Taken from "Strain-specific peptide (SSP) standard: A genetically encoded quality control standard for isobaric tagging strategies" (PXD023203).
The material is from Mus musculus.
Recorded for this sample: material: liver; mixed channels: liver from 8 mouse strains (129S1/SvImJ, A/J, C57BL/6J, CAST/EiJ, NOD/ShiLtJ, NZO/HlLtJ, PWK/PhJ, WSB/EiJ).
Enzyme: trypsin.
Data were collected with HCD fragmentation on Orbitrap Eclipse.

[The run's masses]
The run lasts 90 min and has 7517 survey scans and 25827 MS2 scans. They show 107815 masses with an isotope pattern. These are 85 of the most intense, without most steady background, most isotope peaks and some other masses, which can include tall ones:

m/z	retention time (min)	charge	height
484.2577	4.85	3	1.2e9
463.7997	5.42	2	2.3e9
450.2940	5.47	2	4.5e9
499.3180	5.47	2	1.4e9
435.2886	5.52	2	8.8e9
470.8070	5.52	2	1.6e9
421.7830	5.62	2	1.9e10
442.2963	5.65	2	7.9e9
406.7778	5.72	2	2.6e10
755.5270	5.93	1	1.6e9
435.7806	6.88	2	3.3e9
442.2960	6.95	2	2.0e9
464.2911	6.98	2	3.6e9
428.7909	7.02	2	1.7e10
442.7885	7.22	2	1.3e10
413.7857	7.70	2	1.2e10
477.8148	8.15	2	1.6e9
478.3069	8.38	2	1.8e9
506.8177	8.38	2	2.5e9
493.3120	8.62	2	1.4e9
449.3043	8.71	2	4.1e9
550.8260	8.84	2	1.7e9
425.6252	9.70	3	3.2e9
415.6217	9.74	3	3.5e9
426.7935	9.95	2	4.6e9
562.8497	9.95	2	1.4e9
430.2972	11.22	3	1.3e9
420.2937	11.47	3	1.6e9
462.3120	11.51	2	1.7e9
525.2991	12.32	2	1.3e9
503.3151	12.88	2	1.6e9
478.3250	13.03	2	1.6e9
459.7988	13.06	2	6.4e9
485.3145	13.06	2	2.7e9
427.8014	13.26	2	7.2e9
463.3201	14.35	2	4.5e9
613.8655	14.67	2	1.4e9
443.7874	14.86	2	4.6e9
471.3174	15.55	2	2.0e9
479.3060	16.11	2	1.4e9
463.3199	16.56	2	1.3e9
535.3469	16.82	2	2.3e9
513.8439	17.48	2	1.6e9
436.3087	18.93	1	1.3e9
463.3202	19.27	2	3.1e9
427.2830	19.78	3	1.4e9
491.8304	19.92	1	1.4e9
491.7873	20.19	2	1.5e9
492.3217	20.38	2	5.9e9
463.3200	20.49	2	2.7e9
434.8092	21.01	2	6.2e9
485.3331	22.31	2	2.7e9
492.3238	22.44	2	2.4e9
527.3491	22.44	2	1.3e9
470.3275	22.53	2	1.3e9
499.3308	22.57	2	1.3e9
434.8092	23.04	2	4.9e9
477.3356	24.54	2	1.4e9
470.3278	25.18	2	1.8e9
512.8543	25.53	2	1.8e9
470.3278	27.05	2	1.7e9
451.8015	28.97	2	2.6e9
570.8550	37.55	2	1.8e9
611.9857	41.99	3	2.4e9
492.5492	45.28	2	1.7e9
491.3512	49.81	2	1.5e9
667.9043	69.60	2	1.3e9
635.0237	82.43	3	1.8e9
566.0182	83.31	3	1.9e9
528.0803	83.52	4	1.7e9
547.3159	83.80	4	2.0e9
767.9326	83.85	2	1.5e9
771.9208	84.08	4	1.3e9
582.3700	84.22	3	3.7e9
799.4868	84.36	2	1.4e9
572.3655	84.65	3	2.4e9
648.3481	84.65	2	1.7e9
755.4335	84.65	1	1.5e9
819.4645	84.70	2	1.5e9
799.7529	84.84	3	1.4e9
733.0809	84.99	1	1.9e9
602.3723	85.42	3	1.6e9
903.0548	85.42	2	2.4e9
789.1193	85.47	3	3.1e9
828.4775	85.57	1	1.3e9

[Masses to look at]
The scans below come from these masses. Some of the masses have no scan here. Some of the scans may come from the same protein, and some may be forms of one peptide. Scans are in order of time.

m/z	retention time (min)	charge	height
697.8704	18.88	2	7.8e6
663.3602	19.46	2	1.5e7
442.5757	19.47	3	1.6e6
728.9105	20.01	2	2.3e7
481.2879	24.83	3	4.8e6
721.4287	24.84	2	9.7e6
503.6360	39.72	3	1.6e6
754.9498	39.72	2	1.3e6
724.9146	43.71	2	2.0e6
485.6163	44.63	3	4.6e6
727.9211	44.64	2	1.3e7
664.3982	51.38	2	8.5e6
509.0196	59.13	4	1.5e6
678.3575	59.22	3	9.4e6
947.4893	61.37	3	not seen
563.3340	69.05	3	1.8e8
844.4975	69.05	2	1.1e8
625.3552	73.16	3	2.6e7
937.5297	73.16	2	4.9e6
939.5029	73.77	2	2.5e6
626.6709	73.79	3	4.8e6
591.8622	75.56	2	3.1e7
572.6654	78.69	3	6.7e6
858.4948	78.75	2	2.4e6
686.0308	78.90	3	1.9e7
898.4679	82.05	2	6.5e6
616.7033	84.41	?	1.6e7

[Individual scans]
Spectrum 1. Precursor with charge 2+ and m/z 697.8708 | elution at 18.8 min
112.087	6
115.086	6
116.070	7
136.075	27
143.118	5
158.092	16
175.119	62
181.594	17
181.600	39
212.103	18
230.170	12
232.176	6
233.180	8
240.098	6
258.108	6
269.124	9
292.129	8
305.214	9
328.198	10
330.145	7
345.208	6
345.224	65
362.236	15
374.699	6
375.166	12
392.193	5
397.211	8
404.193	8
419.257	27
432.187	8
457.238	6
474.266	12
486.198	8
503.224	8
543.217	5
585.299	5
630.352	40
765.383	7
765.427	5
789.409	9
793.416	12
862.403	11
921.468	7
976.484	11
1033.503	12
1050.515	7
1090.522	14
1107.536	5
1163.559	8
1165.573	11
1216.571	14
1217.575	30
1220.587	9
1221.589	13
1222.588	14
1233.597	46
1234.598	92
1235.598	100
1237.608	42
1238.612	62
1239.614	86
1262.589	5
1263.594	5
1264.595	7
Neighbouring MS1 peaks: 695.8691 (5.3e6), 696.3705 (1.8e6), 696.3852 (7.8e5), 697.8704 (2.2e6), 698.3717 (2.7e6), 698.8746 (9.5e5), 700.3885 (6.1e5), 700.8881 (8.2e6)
Leading candidate: (+304.21)-GGPNYQEGLR, near certain, 99%
Annotated peaks: y1 = 175.119, y3 = 345.224, y4 = 474.266, y6 = 765.383, y8 = 976.484, y9 = 1033.503, b1 = 362.236, b2 = 419.257, b4 = 630.352, b5 = 793.416, b6 = 921.468, b7 = 1050.515, b8 = 1107.536, y1-17 = 158.092, y3-17 = 328.198, y4-17 = 457.238, y5-17 = 585.299, y7-17 = 862.403, int. GPN = 269.124, int. PNY = 375.166, int. GPNY = 432.187, int. PNYQ = 503.224, Imm-R-17 = 112.087, Imm-Y = 136.075, intact tag = 305.214

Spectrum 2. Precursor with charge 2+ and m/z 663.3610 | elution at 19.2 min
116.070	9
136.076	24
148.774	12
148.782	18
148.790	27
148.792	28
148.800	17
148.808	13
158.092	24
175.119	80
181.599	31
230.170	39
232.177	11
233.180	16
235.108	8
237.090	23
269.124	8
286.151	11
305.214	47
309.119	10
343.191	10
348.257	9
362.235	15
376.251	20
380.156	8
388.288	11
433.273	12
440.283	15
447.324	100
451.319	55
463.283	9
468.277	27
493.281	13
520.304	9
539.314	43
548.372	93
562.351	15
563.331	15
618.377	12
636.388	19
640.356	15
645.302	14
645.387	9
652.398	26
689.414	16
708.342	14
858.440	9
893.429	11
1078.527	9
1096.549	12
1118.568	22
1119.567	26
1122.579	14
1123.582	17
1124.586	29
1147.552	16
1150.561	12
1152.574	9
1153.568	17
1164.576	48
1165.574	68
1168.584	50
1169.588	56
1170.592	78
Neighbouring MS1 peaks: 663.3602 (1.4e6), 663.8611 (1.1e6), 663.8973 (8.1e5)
Leading candidate: (+304.21)-AIEAYNQGR, very likely, 90%
Annotated peaks: y1 = 175.119, y6 = 708.342, b1 = 376.251, b3 = 618.377, b4 = 689.414, y1-17 = 158.092, a1 = 348.257, Imm-Y = 136.076, intact tag = 305.214

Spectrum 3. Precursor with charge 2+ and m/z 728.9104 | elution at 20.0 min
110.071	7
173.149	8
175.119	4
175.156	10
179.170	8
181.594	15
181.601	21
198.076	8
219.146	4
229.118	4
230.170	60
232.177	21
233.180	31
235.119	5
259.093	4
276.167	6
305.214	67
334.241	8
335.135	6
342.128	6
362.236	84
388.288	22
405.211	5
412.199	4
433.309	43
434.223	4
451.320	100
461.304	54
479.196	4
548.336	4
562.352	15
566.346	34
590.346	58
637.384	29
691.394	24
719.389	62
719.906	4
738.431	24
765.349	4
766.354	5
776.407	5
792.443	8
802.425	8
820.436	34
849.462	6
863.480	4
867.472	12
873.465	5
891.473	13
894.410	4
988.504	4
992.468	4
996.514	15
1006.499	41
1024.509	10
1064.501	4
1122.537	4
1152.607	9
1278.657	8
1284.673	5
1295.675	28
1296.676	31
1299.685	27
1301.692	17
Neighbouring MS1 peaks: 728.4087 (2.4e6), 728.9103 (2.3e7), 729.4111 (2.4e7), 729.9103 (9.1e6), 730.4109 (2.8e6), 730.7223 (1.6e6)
Leading candidate: (+304.21)-GVEETADK(+304.21), near certain, 99%
Annotated peaks: y1 = 451.320, y2 = 566.346, y3 = 637.384, y4 = 738.431, y5 = 867.472, y6 = 996.514, b1 = 362.236, b2 = 461.304, b3 = 590.346, b4 = 719.389, b5 = 820.436, b6 = 891.473, b7 = 1006.499, y2-18 = 548.336, y5-18 = 849.462, b5-18 = 802.425, b6-18 = 873.465, a1 = 334.241, a2 = 433.309, a3 = 562.352, a4 = 691.394, a5 = 792.443, a6 = 863.480, precursor-18^2+ = 719.906, int. VE = 229.118, int. EE = 259.093, intact tag = 305.214

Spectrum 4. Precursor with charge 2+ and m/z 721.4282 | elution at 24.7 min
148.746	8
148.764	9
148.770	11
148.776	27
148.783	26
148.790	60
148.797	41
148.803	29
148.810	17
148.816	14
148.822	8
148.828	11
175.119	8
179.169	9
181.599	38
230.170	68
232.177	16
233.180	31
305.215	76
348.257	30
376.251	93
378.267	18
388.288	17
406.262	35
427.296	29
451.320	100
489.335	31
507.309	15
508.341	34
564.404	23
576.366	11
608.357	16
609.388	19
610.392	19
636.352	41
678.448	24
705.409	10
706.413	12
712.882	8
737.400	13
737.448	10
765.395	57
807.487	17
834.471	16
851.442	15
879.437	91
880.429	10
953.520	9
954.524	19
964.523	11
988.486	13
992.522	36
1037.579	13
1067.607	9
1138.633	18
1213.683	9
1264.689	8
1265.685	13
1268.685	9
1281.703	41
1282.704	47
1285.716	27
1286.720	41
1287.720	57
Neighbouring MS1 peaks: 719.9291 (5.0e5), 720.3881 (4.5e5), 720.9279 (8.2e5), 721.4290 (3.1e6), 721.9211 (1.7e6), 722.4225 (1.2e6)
Leading candidate: (+304.21)-AISEQTGK(+304.21), near certain, 99%
Annotated peaks: y1 = 451.320, y2 = 508.341, y3 = 609.388, y4 = 737.448, y6 = 953.520, b1 = 376.251, b2 = 489.335, b3 = 576.366, b4 = 705.409, a1 = 348.257, intact tag = 305.215
Further peaks fit a co-eluting peptide: (+304.21)-TTEENIK(+304.21), charge 2, m/z 721.92; its peaks: b2 = 507.309, y2 = 564.404, b3 = 636.352, y3 = 678.448, b4 = 765.395, y4 = 807.487, b5 = 879.437, b6 = 992.522, y6 = 1037.579

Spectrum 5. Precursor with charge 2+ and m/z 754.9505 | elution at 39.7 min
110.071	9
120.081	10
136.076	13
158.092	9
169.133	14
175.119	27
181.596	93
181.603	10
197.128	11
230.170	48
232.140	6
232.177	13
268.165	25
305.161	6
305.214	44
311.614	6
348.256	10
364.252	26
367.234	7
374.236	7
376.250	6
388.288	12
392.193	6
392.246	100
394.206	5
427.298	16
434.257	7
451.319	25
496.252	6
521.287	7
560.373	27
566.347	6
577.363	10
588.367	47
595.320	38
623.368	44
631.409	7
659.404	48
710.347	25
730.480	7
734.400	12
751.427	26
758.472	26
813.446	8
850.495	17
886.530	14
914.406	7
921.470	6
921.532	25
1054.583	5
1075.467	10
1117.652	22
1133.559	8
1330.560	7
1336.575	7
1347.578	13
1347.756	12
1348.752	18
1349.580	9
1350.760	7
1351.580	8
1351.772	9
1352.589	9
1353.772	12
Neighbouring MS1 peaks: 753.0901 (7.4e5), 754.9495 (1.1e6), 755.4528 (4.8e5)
Leading candidate: (+304.21)-SPVAVQGS(+27.99)K(+304.21), very likely, 90%
Annotated peaks: y1 = 451.319, y2 = 566.347, y3 = 623.368, y4 = 751.427, y5 = 850.495, y6 = 921.532, y8 = 1117.652, b1 = 392.246, b3 = 588.367, b4 = 659.404, b5 = 758.472, b6 = 886.530, y4-17 = 734.400, a1 = 364.252, a3 = 560.373, a4 = 631.409, a5 = 730.480, int. PV-28 = 169.133, int. PV = 197.128, int. PVA = 268.165, int. PVAV = 367.234, intact tag = 305.214

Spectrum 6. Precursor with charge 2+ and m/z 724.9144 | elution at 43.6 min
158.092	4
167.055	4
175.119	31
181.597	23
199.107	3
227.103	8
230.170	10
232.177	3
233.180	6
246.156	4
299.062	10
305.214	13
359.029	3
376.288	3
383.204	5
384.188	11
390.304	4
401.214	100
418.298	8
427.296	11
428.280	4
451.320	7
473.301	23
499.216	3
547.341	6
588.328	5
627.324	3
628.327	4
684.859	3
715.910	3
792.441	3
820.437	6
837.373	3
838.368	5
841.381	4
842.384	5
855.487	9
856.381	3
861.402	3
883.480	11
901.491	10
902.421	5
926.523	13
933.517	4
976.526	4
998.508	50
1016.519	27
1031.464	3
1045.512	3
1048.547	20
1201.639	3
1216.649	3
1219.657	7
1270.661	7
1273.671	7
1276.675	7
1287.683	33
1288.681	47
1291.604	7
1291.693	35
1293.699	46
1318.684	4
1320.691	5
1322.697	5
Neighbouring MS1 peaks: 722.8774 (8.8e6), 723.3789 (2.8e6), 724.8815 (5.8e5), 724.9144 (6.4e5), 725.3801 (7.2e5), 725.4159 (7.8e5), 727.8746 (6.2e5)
Leading candidate: unidentified

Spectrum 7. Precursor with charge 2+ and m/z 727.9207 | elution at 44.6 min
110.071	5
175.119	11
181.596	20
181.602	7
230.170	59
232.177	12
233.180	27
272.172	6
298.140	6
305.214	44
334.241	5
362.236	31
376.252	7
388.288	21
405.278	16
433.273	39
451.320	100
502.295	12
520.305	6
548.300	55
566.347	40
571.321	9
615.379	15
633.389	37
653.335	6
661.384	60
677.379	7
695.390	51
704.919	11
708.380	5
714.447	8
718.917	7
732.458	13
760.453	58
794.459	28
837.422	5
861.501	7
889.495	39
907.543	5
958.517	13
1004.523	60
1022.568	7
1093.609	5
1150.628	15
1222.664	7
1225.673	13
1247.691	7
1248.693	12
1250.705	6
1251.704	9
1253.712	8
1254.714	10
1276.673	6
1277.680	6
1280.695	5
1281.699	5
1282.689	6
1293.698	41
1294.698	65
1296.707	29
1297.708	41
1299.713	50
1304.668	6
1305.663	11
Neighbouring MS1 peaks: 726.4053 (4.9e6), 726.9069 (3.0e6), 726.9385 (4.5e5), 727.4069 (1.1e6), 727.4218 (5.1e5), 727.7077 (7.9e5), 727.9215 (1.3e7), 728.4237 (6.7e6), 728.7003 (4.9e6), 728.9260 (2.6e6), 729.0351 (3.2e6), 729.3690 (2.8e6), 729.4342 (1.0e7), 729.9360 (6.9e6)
Leading candidate: (+304.21)-GAS(+27.99)IVEDK(+304.21), very likely, 90%
Annotated peaks: y1 = 451.320, y2 = 566.347, y3 = 695.390, y4 = 794.459, y5 = 907.543, y6 = 1022.568, y7 = 1093.609, b1 = 362.236, b2 = 433.273, b3 = 548.300, b4 = 661.384, b5 = 760.453, b6 = 889.495, b7 = 1004.523, y3-18 = 677.379, a1 = 334.241, a2 = 405.278, a3 = 520.305, a4 = 633.389, a5 = 732.458, a6 = 861.501, precursor-18^2+ = 718.917, intact tag = 305.214

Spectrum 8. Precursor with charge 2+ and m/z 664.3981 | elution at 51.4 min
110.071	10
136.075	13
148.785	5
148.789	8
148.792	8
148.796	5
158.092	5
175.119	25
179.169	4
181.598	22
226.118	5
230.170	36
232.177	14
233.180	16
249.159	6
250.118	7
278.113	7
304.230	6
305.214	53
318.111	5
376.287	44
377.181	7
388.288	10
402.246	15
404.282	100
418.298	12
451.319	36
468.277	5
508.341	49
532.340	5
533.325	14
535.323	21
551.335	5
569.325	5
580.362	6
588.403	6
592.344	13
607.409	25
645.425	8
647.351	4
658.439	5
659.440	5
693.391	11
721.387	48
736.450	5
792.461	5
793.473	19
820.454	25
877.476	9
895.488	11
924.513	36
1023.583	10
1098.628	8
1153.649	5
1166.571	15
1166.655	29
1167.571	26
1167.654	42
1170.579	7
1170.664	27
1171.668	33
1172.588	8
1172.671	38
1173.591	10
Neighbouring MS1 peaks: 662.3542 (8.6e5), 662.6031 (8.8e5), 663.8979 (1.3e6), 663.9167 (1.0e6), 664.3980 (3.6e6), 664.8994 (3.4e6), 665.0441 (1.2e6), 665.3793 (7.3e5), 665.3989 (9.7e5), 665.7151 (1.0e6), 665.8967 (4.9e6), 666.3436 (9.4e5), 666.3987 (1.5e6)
Leading candidate: (+304.21)-VMGEVGK(+304.21), near certain, 99%
Annotated peaks: y1 = 451.319, y2 = 508.341, y3 = 607.409, y4 = 736.450, y5 = 793.473, y6 = 924.513, b1 = 404.282, b2 = 535.323, b3 = 592.344, b4 = 721.387, b5 = 820.454, b6 = 877.476, a1 = 376.287, a4 = 693.391, a5 = 792.461, int. MGE = 318.111, intact tag = 305.214

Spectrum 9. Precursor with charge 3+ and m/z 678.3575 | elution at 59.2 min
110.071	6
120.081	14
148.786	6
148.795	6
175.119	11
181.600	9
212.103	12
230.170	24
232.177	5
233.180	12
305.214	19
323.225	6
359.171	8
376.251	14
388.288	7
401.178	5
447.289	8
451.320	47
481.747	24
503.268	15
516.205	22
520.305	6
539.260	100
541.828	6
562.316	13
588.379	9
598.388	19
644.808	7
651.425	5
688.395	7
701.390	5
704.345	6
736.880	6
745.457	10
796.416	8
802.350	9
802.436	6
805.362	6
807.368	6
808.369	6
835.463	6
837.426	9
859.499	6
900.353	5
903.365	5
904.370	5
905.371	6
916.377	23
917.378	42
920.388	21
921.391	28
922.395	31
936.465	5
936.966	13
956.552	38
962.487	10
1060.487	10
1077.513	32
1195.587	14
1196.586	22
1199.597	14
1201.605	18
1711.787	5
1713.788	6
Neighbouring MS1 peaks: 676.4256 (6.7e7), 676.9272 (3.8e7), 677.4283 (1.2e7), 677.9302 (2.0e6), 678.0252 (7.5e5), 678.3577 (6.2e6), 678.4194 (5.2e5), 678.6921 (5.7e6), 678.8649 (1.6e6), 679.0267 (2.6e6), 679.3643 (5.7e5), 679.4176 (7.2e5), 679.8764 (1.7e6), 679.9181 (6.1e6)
Leading candidate: (+304.21)-AADREDDPNFFK(+304.21), near certain, 99%
Annotated peaks: y1 = 451.320, y2 = 598.388, y3 = 745.457, y4 = 859.499, y5 = 956.552, b1 = 376.251, b2 = 447.289, b3 = 562.316, b6 = 962.487, b6^2+ = 481.747, b7 = 1077.513, b7^2+ = 539.260, b9^2+ = 644.808, b4-17 = 701.390, b7-17 = 1060.487, int. PN = 212.103, int. PNF = 359.171, int. DRE = 401.178, int. DRED = 516.205, Imm-F = 120.081, intact tag = 305.214

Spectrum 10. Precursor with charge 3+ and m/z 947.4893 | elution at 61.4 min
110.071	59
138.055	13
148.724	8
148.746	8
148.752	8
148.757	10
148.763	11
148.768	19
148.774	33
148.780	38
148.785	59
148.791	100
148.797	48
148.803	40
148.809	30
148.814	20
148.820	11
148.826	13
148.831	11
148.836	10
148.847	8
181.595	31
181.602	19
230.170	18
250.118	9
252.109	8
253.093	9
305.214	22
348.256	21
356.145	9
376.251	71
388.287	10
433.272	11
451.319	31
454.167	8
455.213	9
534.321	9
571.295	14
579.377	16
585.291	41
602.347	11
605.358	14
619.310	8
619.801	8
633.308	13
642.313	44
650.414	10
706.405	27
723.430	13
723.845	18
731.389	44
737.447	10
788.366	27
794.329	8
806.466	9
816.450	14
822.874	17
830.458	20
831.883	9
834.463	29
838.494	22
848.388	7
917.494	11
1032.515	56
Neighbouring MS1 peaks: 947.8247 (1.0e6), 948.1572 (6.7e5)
Leading candidate: (+304.21)-APEEVSDHNYESIQVTSAQK(+304.21), near certain, 99%
Annotated peaks: y1 = 451.319, y2 = 579.377, y3 = 650.414, y4 = 737.447, y5 = 838.494, b1 = 376.251, b3 = 602.347, b4 = 731.389, b5 = 830.458, b6 = 917.494, b7 = 1032.515, b8^2+ = 585.291, b9^2+ = 642.313, b10^2+ = 723.845, b11^2+ = 788.366, b12^2+ = 831.883, b9-18^2+ = 633.308, b12-18^2+ = 822.874, a1 = 348.256, int. HN = 252.109, int. DH = 253.093, int. PEE = 356.145, int. SDHN = 454.167, int. PEEV = 455.213, Imm-H = 110.071, intact tag = 305.214

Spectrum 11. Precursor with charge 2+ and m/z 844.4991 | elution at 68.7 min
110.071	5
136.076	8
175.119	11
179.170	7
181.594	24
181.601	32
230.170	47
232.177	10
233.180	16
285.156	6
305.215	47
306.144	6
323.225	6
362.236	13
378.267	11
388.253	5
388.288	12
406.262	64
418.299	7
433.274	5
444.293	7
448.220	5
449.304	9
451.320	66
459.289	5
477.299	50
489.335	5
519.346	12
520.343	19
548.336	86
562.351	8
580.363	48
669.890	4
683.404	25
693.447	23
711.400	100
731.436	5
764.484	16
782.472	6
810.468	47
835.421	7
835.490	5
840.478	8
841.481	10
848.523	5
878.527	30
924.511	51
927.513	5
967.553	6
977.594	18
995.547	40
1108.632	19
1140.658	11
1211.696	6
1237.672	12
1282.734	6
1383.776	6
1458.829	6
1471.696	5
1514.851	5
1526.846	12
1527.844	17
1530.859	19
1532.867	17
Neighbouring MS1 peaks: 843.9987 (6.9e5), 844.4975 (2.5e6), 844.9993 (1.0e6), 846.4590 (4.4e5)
Leading candidate: (+304.21)-TAAYVNAIEK(+304.21), near certain, 99%
Annotated peaks: y1 = 451.320, y2 = 580.363, y3 = 693.447, y4 = 764.484, y5 = 878.527, y6 = 977.594, y7 = 1140.658, y8 = 1211.696, y9 = 1282.734, b1 = 406.262, b2 = 477.299, b3 = 548.336, b4 = 711.400, b5 = 810.468, b6 = 924.511, b7 = 995.547, b8 = 1108.632, b9 = 1237.672, y2-18 = 562.351, b2-18 = 459.289, a1 = 378.267, a2 = 449.304, a3 = 520.343, a4 = 683.404, a5 = 782.472, a7 = 967.553, precursor-18^2+ = 835.490, int. VNA = 285.156, int. AAY = 306.144, int. AYVN = 448.220, Imm-Y = 136.076, intact tag = 305.215

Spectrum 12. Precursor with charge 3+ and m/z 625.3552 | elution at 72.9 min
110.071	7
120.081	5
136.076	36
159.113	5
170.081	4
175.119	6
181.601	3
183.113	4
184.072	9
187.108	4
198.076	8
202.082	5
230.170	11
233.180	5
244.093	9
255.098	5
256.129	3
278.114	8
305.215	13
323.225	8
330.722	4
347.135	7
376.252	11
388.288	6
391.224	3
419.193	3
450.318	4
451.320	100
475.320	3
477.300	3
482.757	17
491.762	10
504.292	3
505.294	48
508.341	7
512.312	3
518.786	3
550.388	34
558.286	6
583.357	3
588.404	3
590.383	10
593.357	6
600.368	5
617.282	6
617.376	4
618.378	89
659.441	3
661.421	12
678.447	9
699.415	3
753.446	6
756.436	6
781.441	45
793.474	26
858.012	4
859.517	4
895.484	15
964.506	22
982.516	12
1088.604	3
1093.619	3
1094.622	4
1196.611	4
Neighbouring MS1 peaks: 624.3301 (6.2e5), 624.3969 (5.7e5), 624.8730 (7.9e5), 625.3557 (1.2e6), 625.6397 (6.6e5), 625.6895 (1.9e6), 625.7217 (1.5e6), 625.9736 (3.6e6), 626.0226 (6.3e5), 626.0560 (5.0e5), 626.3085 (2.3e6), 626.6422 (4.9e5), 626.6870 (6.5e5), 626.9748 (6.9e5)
Leading candidate: (+304.21)-AEIYNSVDQVK(+304.21), near certain, 99%
Annotated peaks: y1 = 451.320, y2 = 550.388, y3 = 678.447, y4 = 793.474, y7 = 1093.619, b1 = 376.252, b2 = 505.294, b3 = 618.378, b4 = 781.441, b5 = 895.484, b6 = 982.516, b8 = 1196.611, y3-17 = 661.421, b3-18 = 600.368, b6-18 = 964.506, a2 = 477.300, a3 = 590.383, a4 = 753.446, int. SV-28 = 159.113, int. NS-18 = 184.072, int. SV = 187.108, int. NS = 202.082, int. DQ = 244.093, int. YN = 278.114, Imm-Y = 136.076, intact tag = 305.215

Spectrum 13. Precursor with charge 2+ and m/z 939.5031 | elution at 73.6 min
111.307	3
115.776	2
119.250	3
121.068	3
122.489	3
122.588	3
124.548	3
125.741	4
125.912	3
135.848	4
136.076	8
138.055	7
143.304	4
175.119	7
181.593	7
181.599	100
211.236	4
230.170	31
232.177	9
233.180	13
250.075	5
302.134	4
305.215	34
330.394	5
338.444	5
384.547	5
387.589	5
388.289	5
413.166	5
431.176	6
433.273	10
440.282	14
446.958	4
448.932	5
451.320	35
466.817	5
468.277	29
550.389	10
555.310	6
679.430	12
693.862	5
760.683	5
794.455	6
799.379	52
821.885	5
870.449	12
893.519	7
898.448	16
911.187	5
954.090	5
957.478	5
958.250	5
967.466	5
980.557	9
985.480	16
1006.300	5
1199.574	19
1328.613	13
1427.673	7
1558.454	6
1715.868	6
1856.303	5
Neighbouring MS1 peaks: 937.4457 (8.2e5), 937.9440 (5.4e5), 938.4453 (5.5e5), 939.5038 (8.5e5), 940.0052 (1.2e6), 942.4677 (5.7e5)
Leading candidate: (+304.21)-YST(+27.99)DVSVDEVK(+304.21), very likely, 85%
Annotated peaks: y1 = 451.320, y2 = 550.389, y3 = 679.430, y4 = 794.455, y5 = 893.519, y6 = 980.557, b1 = 468.277, b2 = 555.310, b4 = 799.379, b5 = 898.448, b6 = 985.480, b8 = 1199.574, b9 = 1328.613, b10 = 1427.673, b6-18 = 967.466, a1 = 440.282, a5 = 870.449, a6 = 957.478, int. DVS = 302.134, int. ST(+27.99)DV = 431.176, Imm-Y = 136.076, intact tag = 305.215

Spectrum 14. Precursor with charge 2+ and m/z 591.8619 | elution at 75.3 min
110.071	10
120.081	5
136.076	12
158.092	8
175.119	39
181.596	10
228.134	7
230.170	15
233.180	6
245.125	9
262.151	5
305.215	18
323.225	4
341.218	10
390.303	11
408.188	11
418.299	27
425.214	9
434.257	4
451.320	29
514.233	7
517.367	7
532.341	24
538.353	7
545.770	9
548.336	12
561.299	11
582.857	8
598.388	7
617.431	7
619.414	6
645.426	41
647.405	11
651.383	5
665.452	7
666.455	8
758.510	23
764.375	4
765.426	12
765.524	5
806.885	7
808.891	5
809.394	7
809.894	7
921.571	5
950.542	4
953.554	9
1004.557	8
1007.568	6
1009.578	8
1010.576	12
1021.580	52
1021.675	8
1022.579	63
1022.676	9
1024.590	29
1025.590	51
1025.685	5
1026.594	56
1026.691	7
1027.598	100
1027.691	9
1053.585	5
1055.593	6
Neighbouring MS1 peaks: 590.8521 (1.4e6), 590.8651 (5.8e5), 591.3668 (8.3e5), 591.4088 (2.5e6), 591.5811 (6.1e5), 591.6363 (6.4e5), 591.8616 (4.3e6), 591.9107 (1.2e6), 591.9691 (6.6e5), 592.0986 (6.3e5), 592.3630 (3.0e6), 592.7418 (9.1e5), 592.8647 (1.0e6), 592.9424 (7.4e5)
Leading candidate: (+304.21)-INLIYSR, near certain, 99%
Annotated peaks: y1 = 175.119, y2 = 262.151, y3 = 425.214, y5 = 651.383, y6 = 765.426, b1 = 418.299, b2 = 532.341, b3 = 645.426, b4 = 758.510, b5 = 921.571, y1-17 = 158.092, y2-17 = 245.125, y3-17 = 408.188, a1 = 390.303, a3 = 617.431, precursor-18^2+ = 582.857, int. NLI = 341.218, Imm-Y = 136.076, intact tag = 305.215

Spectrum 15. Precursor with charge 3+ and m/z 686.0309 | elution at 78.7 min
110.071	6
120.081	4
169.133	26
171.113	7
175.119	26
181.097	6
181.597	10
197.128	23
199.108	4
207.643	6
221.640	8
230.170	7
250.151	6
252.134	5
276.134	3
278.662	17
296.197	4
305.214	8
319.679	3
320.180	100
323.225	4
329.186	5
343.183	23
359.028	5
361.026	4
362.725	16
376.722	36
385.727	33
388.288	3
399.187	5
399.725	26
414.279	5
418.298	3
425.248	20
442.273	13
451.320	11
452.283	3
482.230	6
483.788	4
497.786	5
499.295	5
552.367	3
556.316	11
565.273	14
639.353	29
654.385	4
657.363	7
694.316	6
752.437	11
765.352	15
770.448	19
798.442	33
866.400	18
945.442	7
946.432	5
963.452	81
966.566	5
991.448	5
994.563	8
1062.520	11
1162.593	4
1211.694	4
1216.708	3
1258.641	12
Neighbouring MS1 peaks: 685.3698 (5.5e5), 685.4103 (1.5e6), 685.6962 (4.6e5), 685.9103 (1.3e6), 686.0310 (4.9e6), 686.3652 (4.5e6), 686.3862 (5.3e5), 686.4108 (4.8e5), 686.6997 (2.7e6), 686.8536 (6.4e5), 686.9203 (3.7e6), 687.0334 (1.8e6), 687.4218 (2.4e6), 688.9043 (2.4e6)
Leading candidate: no peptide assigned

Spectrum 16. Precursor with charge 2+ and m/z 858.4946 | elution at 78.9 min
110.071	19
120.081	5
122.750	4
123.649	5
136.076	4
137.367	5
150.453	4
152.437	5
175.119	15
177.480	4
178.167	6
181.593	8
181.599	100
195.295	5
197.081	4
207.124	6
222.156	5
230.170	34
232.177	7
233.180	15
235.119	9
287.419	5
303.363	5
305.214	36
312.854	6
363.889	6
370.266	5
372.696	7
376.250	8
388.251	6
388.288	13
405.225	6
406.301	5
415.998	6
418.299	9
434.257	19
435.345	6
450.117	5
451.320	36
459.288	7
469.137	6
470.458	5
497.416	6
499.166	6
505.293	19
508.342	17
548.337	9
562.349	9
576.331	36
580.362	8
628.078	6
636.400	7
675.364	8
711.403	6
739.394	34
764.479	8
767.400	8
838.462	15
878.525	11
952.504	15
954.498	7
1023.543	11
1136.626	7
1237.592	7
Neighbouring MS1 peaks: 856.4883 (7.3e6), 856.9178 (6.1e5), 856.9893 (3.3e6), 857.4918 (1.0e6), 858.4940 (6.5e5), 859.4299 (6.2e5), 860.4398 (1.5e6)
Compared with scan 11, this peptide measures about 27.99 Da heavier. The peaks in common include that scan's y1, y2, y4 and y5. Moved by the same mass: that scan's b1 to 434.257, b2 to 505.293, b3 to 576.331, b4 to 739.394, b5 to 838.462.
Leading candidate: (+304.21)-T(+27.99)AAYVNAIEK(+304.21), very likely, 90%
Annotated peaks: y1 = 451.320, y2 = 580.362, y4 = 764.479, y5 = 878.525, b1 = 434.257, b2 = 505.293, b3 = 576.331, b4 = 739.394, b5 = 838.462, b6 = 952.504, b7 = 1023.543, b8 = 1136.626, y2-18 = 562.349, a3 = 548.337, a4 = 711.403, Imm-Y = 136.076, intact tag = 305.214

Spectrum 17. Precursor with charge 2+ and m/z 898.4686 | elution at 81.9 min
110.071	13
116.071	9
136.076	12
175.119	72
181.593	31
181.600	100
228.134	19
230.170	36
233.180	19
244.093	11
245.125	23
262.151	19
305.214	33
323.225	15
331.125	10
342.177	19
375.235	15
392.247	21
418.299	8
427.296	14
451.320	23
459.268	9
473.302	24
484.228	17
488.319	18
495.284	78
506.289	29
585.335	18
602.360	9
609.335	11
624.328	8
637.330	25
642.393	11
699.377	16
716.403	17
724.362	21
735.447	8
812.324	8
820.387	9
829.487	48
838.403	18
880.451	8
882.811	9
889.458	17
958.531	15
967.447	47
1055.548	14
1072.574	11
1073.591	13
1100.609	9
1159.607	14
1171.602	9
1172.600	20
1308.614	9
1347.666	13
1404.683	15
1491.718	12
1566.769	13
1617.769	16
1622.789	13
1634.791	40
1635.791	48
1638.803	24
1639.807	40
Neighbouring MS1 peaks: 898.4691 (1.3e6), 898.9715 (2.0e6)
Leading candidate: (+304.21)-SGGMSNELNNIISR, near certain, 99%
Annotated peaks: y1 = 175.119, y2 = 262.151, y3 = 375.235, y4 = 488.319, y5 = 602.360, y6 = 716.403, y7 = 829.487, y8 = 958.531, y9 = 1072.574, y10 = 1159.607, y12 = 1347.666, y13 = 1404.683, b1 = 392.247, b3 = 506.289, b4 = 637.330, b5 = 724.362, b6 = 838.403, b7 = 967.447, b10 = 1308.614, y2-17 = 245.125, y5-17 = 585.335, y6-17 = 699.377, y9-17 = 1055.548, b6-18 = 820.387, a4 = 609.335, precursor-18^2+ = 889.458, int. SNE = 331.125, int. LNN = 342.177, intact tag = 305.214

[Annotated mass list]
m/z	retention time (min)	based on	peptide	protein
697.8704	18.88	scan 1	(+304.21)-GGPNYQEGLR	Acly
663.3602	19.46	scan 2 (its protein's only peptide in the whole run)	(+304.21)-AIEAYNQGR	Ngp (rests on one peptide)
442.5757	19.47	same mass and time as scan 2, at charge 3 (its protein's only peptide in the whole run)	(+304.21)-AIEAYNQGR	Ngp (rests on one peptide)
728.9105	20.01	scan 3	(+304.21)-GVEETADK(+304.21)	Hsd17b13
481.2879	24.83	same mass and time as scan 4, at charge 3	(+304.21)-AISEQTGK(+304.21)	Acly
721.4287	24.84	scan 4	(+304.21)-AISEQTGK(+304.21)	Acly
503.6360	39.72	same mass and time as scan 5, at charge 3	(+304.21)-SPVAVQGS(+27.99)K(+304.21)	Ech1
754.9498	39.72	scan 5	(+304.21)-SPVAVQGS(+27.99)K(+304.21)	Ech1
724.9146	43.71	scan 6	no label	-
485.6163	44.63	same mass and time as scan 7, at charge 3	(+304.21)-GAS(+27.99)IVEDK(+304.21)	Glud1
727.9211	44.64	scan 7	(+304.21)-GAS(+27.99)IVEDK(+304.21)	Glud1
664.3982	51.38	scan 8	(+304.21)-VMGEVGK(+304.21)	Acly
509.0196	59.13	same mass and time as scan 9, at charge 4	(+304.21)-AADREDDPNFFK(+304.21)	Glud1
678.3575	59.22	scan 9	(+304.21)-AADREDDPNFFK(+304.21)	Glud1
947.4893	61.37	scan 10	(+304.21)-APEEVSDHNYESIQVTSAQK(+304.21)	Ech1
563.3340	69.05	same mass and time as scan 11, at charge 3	(+304.21)-TAAYVNAIEK(+304.21)	Glud1
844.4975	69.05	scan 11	(+304.21)-TAAYVNAIEK(+304.21)	Glud1
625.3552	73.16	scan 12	(+304.21)-AEIYNSVDQVK(+304.21)	Hsd17b13
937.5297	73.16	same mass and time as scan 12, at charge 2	(+304.21)-AEIYNSVDQVK(+304.21)	Hsd17b13
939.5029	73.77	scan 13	(+304.21)-YST(+27.99)DVSVDEVK(+304.21)	Glud1
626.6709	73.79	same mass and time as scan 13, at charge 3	(+304.21)-YST(+27.99)DVSVDEVK(+304.21)	Glud1
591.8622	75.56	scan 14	(+304.21)-INLIYSR	Ech1
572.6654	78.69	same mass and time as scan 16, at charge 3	(+304.21)-T(+27.99)AAYVNAIEK(+304.21)	Glud1
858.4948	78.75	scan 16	(+304.21)-T(+27.99)AAYVNAIEK(+304.21)	Glud1
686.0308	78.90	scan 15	no label	-
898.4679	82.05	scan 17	(+304.21)-SGGMSNELNNIISR	Acly
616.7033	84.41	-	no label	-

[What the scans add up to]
- Scans 1, 4, 8 and 17: 4 peptides of ATP-citrate synthase (Acly, Q91V92). These scans cover residues 5-12, 380-396 and 653-666 of its 1091 residues.
- Scans 3 and 12: 2 peptides of 17-beta-hydroxysteroid dehydrogenase 13 (Hsd17b13, Q8VCR2). These scans cover residues 72-79 and 98-108 of its 304 residues.
- Scans 5, 10 and 14: 3 peptides of Delta(3,5)-Delta(2,4)-dienoyl-CoA isomerase, mitochondrial (Ech1, O35459). These scans cover residues 45-64 and 267-282 of its 327 residues.
- Scans 7, 9, 11, 13 and 16: 4 peptides of Glutamate dehydrogenase 1, mitochondrial (Glud1, P26443). These scans cover residues 57-68, 77-84, 152-162 and 536-545 of its 558 residues.